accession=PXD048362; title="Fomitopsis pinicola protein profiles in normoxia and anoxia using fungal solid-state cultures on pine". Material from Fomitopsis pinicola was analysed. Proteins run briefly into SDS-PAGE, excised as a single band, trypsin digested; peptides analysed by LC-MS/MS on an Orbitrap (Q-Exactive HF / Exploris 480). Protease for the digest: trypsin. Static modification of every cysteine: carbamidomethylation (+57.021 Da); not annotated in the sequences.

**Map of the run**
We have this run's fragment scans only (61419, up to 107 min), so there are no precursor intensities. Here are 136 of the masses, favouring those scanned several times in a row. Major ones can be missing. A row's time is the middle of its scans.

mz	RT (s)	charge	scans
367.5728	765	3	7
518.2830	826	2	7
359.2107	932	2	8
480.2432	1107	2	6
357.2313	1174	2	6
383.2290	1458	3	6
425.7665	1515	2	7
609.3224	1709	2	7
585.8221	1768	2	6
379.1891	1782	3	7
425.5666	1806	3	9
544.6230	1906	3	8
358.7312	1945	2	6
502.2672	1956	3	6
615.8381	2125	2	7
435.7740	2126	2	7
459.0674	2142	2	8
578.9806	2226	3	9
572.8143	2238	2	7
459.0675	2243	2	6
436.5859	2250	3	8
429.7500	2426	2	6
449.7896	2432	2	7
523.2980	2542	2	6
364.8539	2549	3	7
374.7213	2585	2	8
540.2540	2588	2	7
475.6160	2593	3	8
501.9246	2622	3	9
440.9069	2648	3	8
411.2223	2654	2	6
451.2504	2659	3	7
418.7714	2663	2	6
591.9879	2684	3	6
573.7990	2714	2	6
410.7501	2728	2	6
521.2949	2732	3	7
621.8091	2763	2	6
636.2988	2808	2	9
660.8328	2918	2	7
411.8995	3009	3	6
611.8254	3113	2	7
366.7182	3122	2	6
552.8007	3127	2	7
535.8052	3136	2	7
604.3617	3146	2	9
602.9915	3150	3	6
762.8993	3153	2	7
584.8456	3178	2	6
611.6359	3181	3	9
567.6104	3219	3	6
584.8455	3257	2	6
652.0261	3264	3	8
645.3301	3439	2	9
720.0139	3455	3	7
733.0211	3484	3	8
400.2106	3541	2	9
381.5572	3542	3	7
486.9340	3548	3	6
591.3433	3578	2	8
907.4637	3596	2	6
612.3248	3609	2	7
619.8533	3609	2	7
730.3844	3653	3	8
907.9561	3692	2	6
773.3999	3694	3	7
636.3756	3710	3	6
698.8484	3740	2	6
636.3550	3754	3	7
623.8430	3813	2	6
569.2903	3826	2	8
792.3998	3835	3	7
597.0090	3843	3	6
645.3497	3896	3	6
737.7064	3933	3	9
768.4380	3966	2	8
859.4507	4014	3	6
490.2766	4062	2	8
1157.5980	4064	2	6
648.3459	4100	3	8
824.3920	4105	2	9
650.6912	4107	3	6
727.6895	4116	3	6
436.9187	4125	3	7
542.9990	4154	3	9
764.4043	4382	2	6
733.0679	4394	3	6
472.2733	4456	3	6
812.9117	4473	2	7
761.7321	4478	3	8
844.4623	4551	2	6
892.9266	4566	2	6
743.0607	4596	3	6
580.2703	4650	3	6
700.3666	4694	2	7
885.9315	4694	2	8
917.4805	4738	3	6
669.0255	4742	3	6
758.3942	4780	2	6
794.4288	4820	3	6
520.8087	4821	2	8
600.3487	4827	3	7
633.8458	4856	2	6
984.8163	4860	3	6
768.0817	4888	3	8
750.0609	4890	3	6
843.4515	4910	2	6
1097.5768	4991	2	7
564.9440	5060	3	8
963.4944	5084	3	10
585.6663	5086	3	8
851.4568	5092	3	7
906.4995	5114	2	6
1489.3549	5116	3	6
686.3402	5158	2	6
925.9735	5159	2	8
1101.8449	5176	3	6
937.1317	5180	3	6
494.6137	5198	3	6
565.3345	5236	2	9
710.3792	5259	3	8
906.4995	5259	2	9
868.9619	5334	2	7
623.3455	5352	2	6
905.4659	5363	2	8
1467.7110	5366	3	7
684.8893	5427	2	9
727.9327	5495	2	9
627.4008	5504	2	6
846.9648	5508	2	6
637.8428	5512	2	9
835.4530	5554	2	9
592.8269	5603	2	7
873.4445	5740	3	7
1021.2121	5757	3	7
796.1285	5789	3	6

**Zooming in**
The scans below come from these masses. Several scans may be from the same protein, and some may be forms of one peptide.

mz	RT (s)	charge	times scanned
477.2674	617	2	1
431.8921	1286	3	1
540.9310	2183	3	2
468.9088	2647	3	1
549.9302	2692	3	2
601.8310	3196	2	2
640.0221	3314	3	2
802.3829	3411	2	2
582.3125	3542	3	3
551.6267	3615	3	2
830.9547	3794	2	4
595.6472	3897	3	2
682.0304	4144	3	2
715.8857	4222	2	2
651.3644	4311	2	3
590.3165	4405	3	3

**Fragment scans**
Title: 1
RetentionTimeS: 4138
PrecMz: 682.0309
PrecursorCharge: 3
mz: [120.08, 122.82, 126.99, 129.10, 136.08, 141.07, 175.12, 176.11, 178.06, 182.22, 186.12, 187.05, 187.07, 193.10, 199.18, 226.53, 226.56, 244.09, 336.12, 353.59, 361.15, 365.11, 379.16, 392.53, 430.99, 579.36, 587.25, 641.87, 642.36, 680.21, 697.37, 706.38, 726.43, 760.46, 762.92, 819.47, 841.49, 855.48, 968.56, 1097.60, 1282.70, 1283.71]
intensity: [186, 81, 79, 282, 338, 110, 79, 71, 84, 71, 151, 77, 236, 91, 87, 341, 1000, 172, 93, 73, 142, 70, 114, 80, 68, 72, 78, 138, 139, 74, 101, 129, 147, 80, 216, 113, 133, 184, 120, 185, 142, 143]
Peak annotations:
- 579.36: y4
- 726.43: y5
- 855.48: y6
- 968.56: y7
- 1097.60: y8
- 1282.70: y10
- 706.38: y11++
- 762.92: y12++
- 819.47: y13++
- 187.07: b2
- 244.09: b3
- 129.10: y1-H2O
- 697.37: y11-H2O++
- 120.08: Imm-F
- 136.08: Imm-Y
- 1283.71: y10 isotope
Sequence: ADGYILEGKELEFYLRK
Conf.: very strong
Protein: 40S ribosomal protein S8 (FOMPIDRAFT_1022771, S8ECE6, Fomitopsis schrenkii)

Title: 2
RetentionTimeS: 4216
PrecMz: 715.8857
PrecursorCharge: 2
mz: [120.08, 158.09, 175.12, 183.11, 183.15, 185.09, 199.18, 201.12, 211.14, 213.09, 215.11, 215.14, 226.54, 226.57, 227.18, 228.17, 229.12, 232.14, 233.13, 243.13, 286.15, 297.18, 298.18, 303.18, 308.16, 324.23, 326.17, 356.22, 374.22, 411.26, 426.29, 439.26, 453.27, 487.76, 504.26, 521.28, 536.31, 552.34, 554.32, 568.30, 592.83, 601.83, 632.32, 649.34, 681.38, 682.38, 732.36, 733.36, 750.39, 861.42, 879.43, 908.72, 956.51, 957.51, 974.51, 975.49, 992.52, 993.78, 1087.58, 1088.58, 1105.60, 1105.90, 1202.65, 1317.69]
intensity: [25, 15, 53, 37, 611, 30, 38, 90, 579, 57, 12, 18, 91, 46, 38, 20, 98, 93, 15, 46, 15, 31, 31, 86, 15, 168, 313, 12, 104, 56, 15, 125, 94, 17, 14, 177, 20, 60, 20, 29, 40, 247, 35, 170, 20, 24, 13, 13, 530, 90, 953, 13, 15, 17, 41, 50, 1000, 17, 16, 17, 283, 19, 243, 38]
Peak annotations:
- 175.12: y1
- 232.14: y2
- 303.18: y3
- 374.22: y4
- 521.28: y5
- 649.34: y6
- 750.39: y7
- 879.43: y8
- 992.52: y9
- 1105.60: y10
- 1202.65: y11
- 601.83: y11++
- 1317.69: y12
- 229.12: b2
- 326.17: b3
- 439.26: b4
- 552.34: b5
- 681.38: b6
- 158.09: y1-NH3
- 215.11: y2-NH3
- 286.15: y3-NH3
- 504.26: y5-NH3
- 632.32: y6-NH3
- 733.36: y7-NH3
- 861.42: y8-H2O
- 974.51: y9-H2O
- 975.49: y9-NH3
- 487.76: y9-H2O++
- 1087.58: y10-H2O
- 1088.58: y10-NH3
- 592.83: y11-H2O++
- 308.16: b3-H2O
- 201.12: a2
- 298.18: a3
- 411.26: a4
- 183.15: internal-PL-CO
- 185.09: internal-DP-CO
- 199.18: internal-LL-CO
- 211.14: internal-PL
- 213.09: internal-DP
- 215.14: internal-LE-CO
- 227.18: internal-LL
- 243.13: internal-LE
- 324.23: internal-PLL
- 356.22: internal-LLE
- 453.27: internal-PLLE
- 682.38: internal-PLLETQ
- 120.08: Imm-F
Sequence: IDPLLETQFAAGR
Conf.: very strong
Protein: 40S ribosomal protein S8 (FOMPIDRAFT_1022771, S8ECE6, Fomitopsis schrenkii)

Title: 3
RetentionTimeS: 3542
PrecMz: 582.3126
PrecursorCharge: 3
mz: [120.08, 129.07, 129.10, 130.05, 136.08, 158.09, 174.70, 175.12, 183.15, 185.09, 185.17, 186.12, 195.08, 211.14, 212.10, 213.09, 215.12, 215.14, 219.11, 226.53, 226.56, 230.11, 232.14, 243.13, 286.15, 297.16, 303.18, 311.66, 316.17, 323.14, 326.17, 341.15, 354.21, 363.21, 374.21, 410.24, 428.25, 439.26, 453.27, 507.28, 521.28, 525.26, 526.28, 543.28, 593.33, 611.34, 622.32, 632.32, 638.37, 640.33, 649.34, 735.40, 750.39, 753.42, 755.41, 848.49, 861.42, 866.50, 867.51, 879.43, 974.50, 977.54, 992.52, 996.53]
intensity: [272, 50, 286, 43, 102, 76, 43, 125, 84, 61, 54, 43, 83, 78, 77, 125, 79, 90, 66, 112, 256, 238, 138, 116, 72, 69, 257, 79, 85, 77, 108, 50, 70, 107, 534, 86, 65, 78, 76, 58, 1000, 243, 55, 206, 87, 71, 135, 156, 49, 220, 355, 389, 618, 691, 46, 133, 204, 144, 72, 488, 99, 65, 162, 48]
Relative to scan 2, this peptide measures about 314.16 Da heavier. Recurring here: scan 2's y2, y3, y4, y5, y6, y7, y8 and y9. Moved by the same mass: scan 2's b2 to 543.28 (b5 here), b3 to 640.33 (b6 here), b4 to 753.42 (b7 here), b5 to 866.50 (b8 here).
Peak annotations:
- 175.12: y1
- 232.14: y2
- 303.18: y3
- 374.21: y4
- 521.28: y5
- 649.34: y6
- 750.39: y7
- 879.43: y8
- 992.52: y9
- 428.25: b4
- 543.28: b5
- 640.33: b6
- 753.42: b7
- 866.50: b8
- 158.09: y1-NH3
- 215.12: y2-NH3
- 286.15: y3-NH3
- 632.32: y6-NH3
- 861.42: y8-H2O
- 974.50: y9-H2O
- 297.16: b3-H2O
- 410.24: b4-H2O
- 525.26: b5-H2O
- 622.32: b6-H2O
- 311.66: b6-H2O++
- 735.40: b7-H2O
- 848.49: b8-H2O
- 129.07: internal-AG
- 183.15: internal-PL-CO
- 185.09: internal-DP-CO
- 186.12: internal-GK
- 211.14: internal-PL
- 212.10: internal-TQ-H2O
- 213.09: internal-DP
- 215.14: internal-LE-CO
- 219.11: internal-FA
- 230.11: internal-TQ
- 243.13: internal-LE
- 326.17: internal-IDP
- 439.26: internal-IDPL
- 453.27: internal-PLLE
- 120.08: Imm-F
Sequence: EGKIDPLLETQFAAGR
Conf.: very strong
Protein: 40S ribosomal protein S8 (FOMPIDRAFT_1022771, S8ECE6, Fomitopsis schrenkii)

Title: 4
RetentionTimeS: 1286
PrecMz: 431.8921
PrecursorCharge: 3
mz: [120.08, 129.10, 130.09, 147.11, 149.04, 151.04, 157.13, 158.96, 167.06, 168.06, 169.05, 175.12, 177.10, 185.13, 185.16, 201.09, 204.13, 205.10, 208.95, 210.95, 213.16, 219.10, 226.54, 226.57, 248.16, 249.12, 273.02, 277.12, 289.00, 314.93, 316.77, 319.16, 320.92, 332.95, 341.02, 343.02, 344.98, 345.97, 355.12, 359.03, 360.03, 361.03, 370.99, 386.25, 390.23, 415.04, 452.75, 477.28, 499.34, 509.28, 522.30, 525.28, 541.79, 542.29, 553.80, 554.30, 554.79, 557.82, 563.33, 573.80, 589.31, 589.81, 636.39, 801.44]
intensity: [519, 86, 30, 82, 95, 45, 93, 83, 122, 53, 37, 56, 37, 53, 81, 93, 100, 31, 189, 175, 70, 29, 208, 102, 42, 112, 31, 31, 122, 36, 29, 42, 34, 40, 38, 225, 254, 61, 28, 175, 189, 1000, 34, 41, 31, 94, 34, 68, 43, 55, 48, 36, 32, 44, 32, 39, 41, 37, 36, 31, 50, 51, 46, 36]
Peak annotations:
- 147.11: y1
- 248.16: y2
- 509.28: y9++
- 573.80: y10++
- 277.12: b2
- 129.10: y1-H2O
- 130.09: y1-NH3
- 477.28: y9-CH4SO++
- 249.12: a2
- 120.08: Imm-F
Sequence: FELGRQPAM(ox)TK
Conf.: weak
Protein: 40S ribosomal protein S8 (FOMPIDRAFT_1022771, S8ECE6, Fomitopsis schrenkii), if the peptide is right

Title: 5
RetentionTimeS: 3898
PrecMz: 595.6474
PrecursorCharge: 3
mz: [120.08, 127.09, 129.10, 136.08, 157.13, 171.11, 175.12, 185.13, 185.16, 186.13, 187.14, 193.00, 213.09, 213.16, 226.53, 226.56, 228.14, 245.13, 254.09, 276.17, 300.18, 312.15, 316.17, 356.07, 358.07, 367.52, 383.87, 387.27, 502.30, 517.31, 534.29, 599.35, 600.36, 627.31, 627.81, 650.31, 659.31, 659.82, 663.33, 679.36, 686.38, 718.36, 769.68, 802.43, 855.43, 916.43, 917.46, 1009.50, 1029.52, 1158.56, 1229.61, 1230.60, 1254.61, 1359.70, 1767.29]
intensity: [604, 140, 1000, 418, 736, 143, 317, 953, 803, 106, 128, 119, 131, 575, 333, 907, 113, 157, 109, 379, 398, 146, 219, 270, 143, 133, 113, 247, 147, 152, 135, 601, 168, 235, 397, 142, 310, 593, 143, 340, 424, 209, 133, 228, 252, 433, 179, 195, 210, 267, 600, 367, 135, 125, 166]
Peak annotations:
- 175.12: y1
- 316.17: y5++
- 718.36: y6
- 855.43: y7
- 659.31: y11++
- 213.16: b2
- 534.29: b10++
- 1009.50: y9-CH4SO
- 627.31: y11-CH4SO++
- 650.31: y11-H2O++
- 185.16: a2
- 120.08: Imm-F
Sequence: VLLAAPFAM(ox)HSWNGVR
Conf.: strong
Protein: Succinate dehydrogenase cytochrome b560 subunit (FOMPIDRAFT_1045006, S8G691, Fomitopsis schrenkii)

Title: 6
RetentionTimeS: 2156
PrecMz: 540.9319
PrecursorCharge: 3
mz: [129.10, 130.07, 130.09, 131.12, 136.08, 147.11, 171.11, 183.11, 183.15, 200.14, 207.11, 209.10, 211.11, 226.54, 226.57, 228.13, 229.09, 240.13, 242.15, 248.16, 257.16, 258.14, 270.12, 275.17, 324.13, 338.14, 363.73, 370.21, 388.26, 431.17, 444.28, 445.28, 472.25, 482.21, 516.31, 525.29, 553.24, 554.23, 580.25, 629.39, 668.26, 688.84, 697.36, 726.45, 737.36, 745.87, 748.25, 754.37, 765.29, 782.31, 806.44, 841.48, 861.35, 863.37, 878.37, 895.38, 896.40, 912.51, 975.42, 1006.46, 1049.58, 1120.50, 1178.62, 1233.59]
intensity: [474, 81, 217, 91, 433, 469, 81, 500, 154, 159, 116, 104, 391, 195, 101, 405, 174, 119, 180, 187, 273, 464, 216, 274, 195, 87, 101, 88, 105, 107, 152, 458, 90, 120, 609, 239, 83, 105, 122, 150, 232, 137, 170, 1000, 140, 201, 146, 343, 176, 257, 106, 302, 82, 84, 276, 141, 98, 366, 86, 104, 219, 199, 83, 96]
Peak annotations:
- 147.11: y1
- 248.16: y2
- 444.28: y4
- 806.44: y7
- 472.25: y8++
- 129.10: y1-H2O
- 130.09: y1-NH3
- 580.25: b9-H2O++
- 136.08: Imm-Y
Sequence: QWYEAHYAQPVTK
Conf.: strong
Protein: 40S ribosomal protein S8 (FOMPIDRAFT_1022771, S8ECE6, Fomitopsis schrenkii)
Probable co-eluting peptide: LNNTEHADPLAGLQK [z=3] - b2 228.13, y2 275.17, y3 388.26, y4 445.28, y5 516.31, y6 629.39, y7 726.45, y8 841.48, y9 912.51, y10 1049.58, y11 1178.62, b12 1233.59

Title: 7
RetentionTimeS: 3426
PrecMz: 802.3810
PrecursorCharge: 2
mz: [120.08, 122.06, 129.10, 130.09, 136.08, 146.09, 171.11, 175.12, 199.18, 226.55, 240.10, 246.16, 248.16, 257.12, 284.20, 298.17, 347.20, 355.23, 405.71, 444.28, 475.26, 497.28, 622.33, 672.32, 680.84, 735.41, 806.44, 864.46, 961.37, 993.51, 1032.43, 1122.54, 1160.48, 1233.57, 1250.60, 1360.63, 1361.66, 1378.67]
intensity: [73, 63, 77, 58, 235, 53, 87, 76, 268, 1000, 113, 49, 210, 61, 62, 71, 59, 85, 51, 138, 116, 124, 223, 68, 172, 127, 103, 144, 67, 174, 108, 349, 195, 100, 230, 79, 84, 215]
Against scan 6, this peptide measures about 17.03 Da lighter. Recurring here: scan 6's y2, y4 and y7.
Peak annotations:
- 248.16: y2
- 444.28: y4
- 806.44: y7
- 961.37: b7
- 1032.43: b8
- 1160.48: b9
- 129.10: y1-H2O
- 130.09: y1-NH3
- 298.17: internal-PVT
- 136.08: Imm-Y
Sequence: (pyro)-QWYEAHYAQPVTK
Conf.: strong
Protein: 40S ribosomal protein S8 (FOMPIDRAFT_1022771, S8ECE6, Fomitopsis schrenkii)
Probable co-eluting peptide: IIQQEEEIFQTAR [z=2] - y1 175.12, y2 246.16, y4 475.26, y5 622.33, y6 735.41, y7 864.46, y8 993.51, y9 1122.54, y10 1250.60, y11 1378.67

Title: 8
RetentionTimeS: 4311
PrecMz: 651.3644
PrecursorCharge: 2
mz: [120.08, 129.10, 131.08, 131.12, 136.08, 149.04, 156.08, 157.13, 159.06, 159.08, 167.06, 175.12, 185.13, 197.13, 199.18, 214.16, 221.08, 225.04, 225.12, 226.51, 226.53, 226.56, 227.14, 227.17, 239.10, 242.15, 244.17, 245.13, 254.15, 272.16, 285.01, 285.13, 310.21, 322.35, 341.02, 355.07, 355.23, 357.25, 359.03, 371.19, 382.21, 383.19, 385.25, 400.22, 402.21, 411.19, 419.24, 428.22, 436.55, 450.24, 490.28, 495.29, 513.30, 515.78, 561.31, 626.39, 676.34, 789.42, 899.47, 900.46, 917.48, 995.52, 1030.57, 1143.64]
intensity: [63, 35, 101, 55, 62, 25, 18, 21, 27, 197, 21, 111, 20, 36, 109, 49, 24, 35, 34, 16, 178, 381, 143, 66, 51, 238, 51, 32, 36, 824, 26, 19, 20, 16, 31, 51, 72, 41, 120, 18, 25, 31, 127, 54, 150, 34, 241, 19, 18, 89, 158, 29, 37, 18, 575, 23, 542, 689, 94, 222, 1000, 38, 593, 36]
Peak annotations:
- 175.12: y1
- 419.24: y3
- 490.28: y4
- 561.31: y5
- 676.34: y6
- 789.42: y7
- 917.48: y8
- 1030.57: y9
- 515.78: y9++
- 159.08: b2
- 272.16: b3
- 385.25: b4
- 513.30: b5
- 626.39: b6
- 402.21: y3-NH3
- 899.47: y8-H2O
- 900.46: y8-NH3
- 450.24: y8-H2O++
- 254.15: b3-H2O
- 495.29: b5-H2O
- 131.08: a2
- 244.17: a3
- 357.25: a4
- 157.13: internal-AI-CO
- 185.13: internal-AI
- 199.18: internal-II-CO
- 214.16: internal-IQ-CO
- 227.17: internal-II
- 242.15: internal-IQ
- 245.13: internal-PF
- 355.23: internal-IIQ
- 371.19: internal-IDAA
- 428.22: internal-QIDA
- 120.08: Imm-F
Sequence: SAIIQIDAAPFR
Conf.: very strong
Protein: 40S ribosomal protein S8 (FOMPIDRAFT_1022771, S8ECE6, Fomitopsis schrenkii)

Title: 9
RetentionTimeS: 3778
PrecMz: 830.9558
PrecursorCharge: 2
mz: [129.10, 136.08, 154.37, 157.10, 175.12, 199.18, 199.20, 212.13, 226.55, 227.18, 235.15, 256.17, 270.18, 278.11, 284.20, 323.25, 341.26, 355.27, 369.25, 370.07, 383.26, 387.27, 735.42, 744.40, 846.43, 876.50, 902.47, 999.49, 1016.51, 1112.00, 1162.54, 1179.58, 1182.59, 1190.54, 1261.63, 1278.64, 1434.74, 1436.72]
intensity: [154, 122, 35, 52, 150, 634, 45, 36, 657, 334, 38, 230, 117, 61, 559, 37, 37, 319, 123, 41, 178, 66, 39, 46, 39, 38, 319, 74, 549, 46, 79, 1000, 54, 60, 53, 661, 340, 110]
Peak annotations:
- 175.12: y1
- 387.27: y3
- 744.40: y6
- 902.47: y8
- 1016.51: y9
- 1179.58: y10
- 1278.64: y11
- 1434.74: y13
- 227.18: b2
- 284.20: b3
- 383.26: b4
- 999.49: y9-NH3
- 1162.54: y10-NH3
- 1261.63: y11-NH3
- 199.18: a2
- 355.27: a4
- 129.10: internal-GV-CO
- 157.10: internal-GV
- 256.17: internal-GVV
- 270.18: internal-IGV
- 278.11: internal-YN
- 369.25: internal-IGVV
- 136.08: Imm-Y
Sequence: LIGVVYNASNNELVR
Conf.: very strong
Protein: 40S ribosomal protein S8 (FOMPIDRAFT_1022771, S8ECE6, Fomitopsis schrenkii)

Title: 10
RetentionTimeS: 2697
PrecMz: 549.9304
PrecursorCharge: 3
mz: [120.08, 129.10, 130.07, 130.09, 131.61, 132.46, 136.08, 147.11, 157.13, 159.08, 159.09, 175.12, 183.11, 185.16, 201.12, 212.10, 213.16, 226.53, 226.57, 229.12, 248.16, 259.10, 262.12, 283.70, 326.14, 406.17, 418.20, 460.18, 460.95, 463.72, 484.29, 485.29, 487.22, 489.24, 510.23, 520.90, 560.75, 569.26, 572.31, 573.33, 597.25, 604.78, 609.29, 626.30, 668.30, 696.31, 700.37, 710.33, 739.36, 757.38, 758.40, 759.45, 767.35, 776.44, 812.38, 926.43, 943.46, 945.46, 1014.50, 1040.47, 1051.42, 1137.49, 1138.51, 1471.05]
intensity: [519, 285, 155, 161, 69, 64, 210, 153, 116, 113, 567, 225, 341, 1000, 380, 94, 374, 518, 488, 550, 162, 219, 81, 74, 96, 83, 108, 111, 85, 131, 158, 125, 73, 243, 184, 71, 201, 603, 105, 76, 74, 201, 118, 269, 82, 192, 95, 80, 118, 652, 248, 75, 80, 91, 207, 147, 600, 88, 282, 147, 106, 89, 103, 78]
Peak annotations:
- 147.11: y1
- 248.16: y2
- 484.29: y4
- 700.37: y6
- 757.38: y7
- 943.46: y8
- 1014.50: y9
- 710.33: y13++
- 229.12: b2
- 487.22: b5
- 129.10: y1-H2O
- 130.09: y1-NH3
- 926.43: y8-NH3
- 463.72: y8-NH3++
- 201.12: a2
- 259.10: internal-SGN
- 406.17: internal-SGNF
- 460.18: internal-WGSE
- 120.08: Imm-F
- 159.09: Imm-W
Sequence: LDSGNFAWGSEHVTK
Conf.: very strong
Protein: 40S ribosomal protein S8 (FOMPIDRAFT_1022771, S8ECE6, Fomitopsis schrenkii)

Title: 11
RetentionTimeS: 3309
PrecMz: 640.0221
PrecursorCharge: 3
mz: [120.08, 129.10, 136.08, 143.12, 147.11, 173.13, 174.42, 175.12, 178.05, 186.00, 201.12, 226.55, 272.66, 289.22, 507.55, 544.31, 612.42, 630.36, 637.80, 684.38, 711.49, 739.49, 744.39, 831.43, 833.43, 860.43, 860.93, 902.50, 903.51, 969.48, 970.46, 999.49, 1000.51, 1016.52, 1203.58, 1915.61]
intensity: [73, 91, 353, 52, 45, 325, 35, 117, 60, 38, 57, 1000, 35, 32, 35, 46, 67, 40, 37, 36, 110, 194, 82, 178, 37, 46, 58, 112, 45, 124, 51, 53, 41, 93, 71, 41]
Against scan 9, this peptide measures about 257.15 Da heavier. Recurring here: that scan's y1, y6 and y9.
Peak annotations:
- 175.12: y1
- 630.36: y5
- 744.39: y6
- 831.43: y7
- 1016.52: y9
- 739.49: b7
- 544.31: b10++
- 999.49: y9-NH3
- 711.49: a7
- 136.08: Imm-Y
Sequence: TRLIGVVYNASNNELVR
Conf.: strong
Protein: 40S ribosomal protein S8 (FOMPIDRAFT_1022771, S8ECE6, Fomitopsis schrenkii)

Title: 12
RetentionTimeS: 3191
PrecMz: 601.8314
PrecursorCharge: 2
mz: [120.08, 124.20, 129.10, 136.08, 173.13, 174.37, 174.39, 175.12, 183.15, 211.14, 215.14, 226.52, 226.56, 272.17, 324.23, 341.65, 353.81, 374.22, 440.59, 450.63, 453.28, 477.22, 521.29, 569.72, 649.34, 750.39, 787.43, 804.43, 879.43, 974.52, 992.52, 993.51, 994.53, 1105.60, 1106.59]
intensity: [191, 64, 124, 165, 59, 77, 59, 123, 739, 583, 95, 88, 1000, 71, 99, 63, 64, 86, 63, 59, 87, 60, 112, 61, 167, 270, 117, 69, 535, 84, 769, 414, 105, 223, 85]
Compared with scan 2, the neutral mass is about 228.11 Da lighter. Shared peaks include that scan's y1, y4, y5, y6, y7, y8, y9 and y10. Shifted by that mass: that scan's b4 to 211.14 (b2 here), b5 to 324.23 (b3 here), b6 to 453.28 (b4 here).
Peak annotations:
- 175.12: y1
- 374.22: y4
- 521.29: y5
- 649.34: y6
- 750.39: y7
- 879.43: y8
- 992.52: y9
- 1105.60: y10
- 211.14: b2
- 324.23: b3
- 453.28: b4
- 974.52: y9-H2O
- 183.15: a2
- 120.08: Imm-F
Sequence: PLLETQFAAGR
Conf.: very strong
Protein: 40S ribosomal protein S8 (FOMPIDRAFT_1022771, S8ECE6, Fomitopsis schrenkii)

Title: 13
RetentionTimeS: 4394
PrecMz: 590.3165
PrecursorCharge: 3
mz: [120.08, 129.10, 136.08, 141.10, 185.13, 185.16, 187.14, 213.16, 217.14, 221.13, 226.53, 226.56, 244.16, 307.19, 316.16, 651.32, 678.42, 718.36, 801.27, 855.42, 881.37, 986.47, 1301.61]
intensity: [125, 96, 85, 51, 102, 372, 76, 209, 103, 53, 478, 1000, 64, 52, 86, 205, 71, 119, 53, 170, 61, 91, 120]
Compared with scan 5, this peptide measures about 15.99 Da lighter. The peaks in common include that scan's b2, y5++, y6 and y7. Shifted by that mass, divided by the ion's charge: scan 5's y11++ to 651.32.
Peak annotations:
- 316.16: y5++
- 718.36: y6
- 855.42: y7
- 986.47: y8
- 1301.61: y11
- 651.32: y11++
- 213.16: b2
- 185.16: a2
- 120.08: Imm-F
Sequence: VLLAAPFAMHSWNGVR
Conf.: strong
Protein: Succinate dehydrogenase cytochrome b560 subunit (FOMPIDRAFT_1045006, S8G691, Fomitopsis schrenkii)

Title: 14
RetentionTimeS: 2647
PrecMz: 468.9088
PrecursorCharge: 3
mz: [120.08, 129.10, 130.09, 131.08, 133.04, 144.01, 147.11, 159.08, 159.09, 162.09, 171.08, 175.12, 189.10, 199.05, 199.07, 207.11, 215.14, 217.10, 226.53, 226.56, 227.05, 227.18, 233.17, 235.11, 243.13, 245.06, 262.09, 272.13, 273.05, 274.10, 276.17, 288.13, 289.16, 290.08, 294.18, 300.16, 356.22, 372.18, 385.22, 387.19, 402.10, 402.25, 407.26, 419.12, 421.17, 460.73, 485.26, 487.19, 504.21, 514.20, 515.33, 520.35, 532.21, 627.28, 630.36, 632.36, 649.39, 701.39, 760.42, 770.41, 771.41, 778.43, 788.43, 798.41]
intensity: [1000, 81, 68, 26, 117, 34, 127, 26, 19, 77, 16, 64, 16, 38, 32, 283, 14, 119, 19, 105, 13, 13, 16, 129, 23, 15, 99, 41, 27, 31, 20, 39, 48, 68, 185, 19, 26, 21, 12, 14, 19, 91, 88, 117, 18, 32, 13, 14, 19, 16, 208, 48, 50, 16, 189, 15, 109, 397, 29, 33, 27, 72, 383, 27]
Peak annotations:
- 147.11: y1
- 131.08: y2++
- 632.36: y6
- 760.42: y8
- 387.19: b8++
- 129.10: y1-H2O
- 130.09: y1-NH3
- 133.04: Imm-C(cam)
Sequence: LRTCGGAGASGRNK
Conf.: very weak
Protein: Protein kinase domain-containing protein (DAEQUDRAFT_701868, A0A165U6Y2, Daedalea quercina), if the peptide is right
Probable co-eluting peptide: FSADLINR [z=2] - y1 175.12, b2 235.11, y2 289.16, y3 402.25, b4 421.17, y4 515.33, y5 630.36, y6 701.39, y7 788.43

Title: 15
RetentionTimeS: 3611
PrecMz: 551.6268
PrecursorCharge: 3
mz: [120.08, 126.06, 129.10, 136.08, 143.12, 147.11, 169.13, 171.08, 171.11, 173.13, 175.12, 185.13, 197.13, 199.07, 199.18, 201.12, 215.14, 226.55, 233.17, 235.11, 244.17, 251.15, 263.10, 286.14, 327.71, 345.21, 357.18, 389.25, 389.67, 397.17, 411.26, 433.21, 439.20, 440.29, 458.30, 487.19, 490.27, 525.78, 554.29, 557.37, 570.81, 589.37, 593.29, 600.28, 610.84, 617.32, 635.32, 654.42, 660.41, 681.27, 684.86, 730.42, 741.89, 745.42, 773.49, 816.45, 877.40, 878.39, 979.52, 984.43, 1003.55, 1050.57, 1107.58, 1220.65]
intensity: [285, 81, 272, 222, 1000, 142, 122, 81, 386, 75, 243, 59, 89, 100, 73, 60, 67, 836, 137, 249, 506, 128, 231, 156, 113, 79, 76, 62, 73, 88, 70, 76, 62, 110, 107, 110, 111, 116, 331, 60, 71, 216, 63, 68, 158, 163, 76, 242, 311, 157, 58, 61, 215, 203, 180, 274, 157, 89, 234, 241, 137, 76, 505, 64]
Peak annotations: no assignments
Sequence: no peptide assigned

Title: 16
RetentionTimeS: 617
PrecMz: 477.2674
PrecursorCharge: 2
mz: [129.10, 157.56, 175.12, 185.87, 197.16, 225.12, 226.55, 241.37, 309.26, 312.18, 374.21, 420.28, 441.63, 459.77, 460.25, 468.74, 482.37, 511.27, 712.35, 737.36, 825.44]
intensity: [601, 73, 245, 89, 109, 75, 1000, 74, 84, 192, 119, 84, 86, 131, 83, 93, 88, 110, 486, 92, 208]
Peak annotations:
- 175.12: y1
- 374.21: y3
- 511.27: y4
- 712.35: y6
Sequence: KLSNHAQR
Conf.: very strong
Protein: 40S ribosomal protein S8 (FOMPIDRAFT_1022771, S8ECE6, Fomitopsis schrenkii)

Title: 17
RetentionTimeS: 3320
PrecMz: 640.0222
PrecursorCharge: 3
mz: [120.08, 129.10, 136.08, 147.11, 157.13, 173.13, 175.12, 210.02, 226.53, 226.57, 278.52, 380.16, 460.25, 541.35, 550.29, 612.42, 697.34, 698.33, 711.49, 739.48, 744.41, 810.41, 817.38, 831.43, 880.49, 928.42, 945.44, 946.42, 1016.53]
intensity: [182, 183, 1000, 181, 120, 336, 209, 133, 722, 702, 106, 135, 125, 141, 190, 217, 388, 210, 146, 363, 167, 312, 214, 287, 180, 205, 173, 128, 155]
The same precursor as scan 11 and at about the same time. The peaks in common include scan 11's b7, y1 and y7.
Peak annotations:
- 175.12: y1
- 744.41: y6
- 831.43: y7
- 541.35: b5
- 739.48: b7
- 711.49: a7
- 136.08: Imm-Y
Sequence: TRLIGVVYNASNNELVR
Conf.: strong
Protein: 40S ribosomal protein S8 (FOMPIDRAFT_1022771, S8ECE6, Fomitopsis schrenkii)
Probable co-eluting peptide: HLDLAM(ox)IYQNQDEVGR [z=3] - y4 460.25, b6 697.34, b7 810.41, y7 817.38, y8 945.44

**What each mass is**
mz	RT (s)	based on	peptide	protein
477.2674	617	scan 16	KLSNHAQR	40S ribosomal protein S8 (S8ECE6)
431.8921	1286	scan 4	FELGRQPAM(ox)TK (only a guess)	40S ribosomal protein S8 (S8ECE6), if the peptide is right
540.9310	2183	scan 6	QWYEAHYAQPVTK	40S ribosomal protein S8 (S8ECE6)
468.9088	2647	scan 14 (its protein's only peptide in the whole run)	LRTCGGAGASGRNK (only a guess)	Protein kinase domain-containing protein (A0A165U6Y2), if the peptide is right (rests on one peptide)
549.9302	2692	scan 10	LDSGNFAWGSEHVTK	40S ribosomal protein S8 (S8ECE6)
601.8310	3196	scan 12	PLLETQFAAGR	40S ribosomal protein S8 (S8ECE6)
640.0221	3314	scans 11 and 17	TRLIGVVYNASNNELVR	40S ribosomal protein S8 (S8ECE6)
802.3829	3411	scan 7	(pyro)-QWYEAHYAQPVTK	40S ribosomal protein S8 (S8ECE6)
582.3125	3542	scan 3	EGKIDPLLETQFAAGR	40S ribosomal protein S8 (S8ECE6)
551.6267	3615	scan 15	not assigned	-
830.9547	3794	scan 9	LIGVVYNASNNELVR	40S ribosomal protein S8 (S8ECE6)
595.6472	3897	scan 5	VLLAAPFAM(ox)HSWNGVR	Succinate dehydrogenase cytochrome b560 subunit (S8G691)
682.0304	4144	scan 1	ADGYILEGKELEFYLRK	40S ribosomal protein S8 (S8ECE6)
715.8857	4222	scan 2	IDPLLETQFAAGR	40S ribosomal protein S8 (S8ECE6)
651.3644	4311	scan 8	SAIIQIDAAPFR	40S ribosomal protein S8 (S8ECE6)
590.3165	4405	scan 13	VLLAAPFAMHSWNGVR	Succinate dehydrogenase cytochrome b560 subunit (S8G691)

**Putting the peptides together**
- Scans 1, 2, 3, 6, 7, 8, 9, 10, 11, 12, 16 and 17: 10 peptides of 40S ribosomal protein S8 (FOMPIDRAFT_1022771, S8ECE6, Fomitopsis schrenkii). These scans cover residues 60-74, 76-92, 99-123, 139-146, 154-169 and 184-200 of its 212 residues. Scan 4 may belong here too.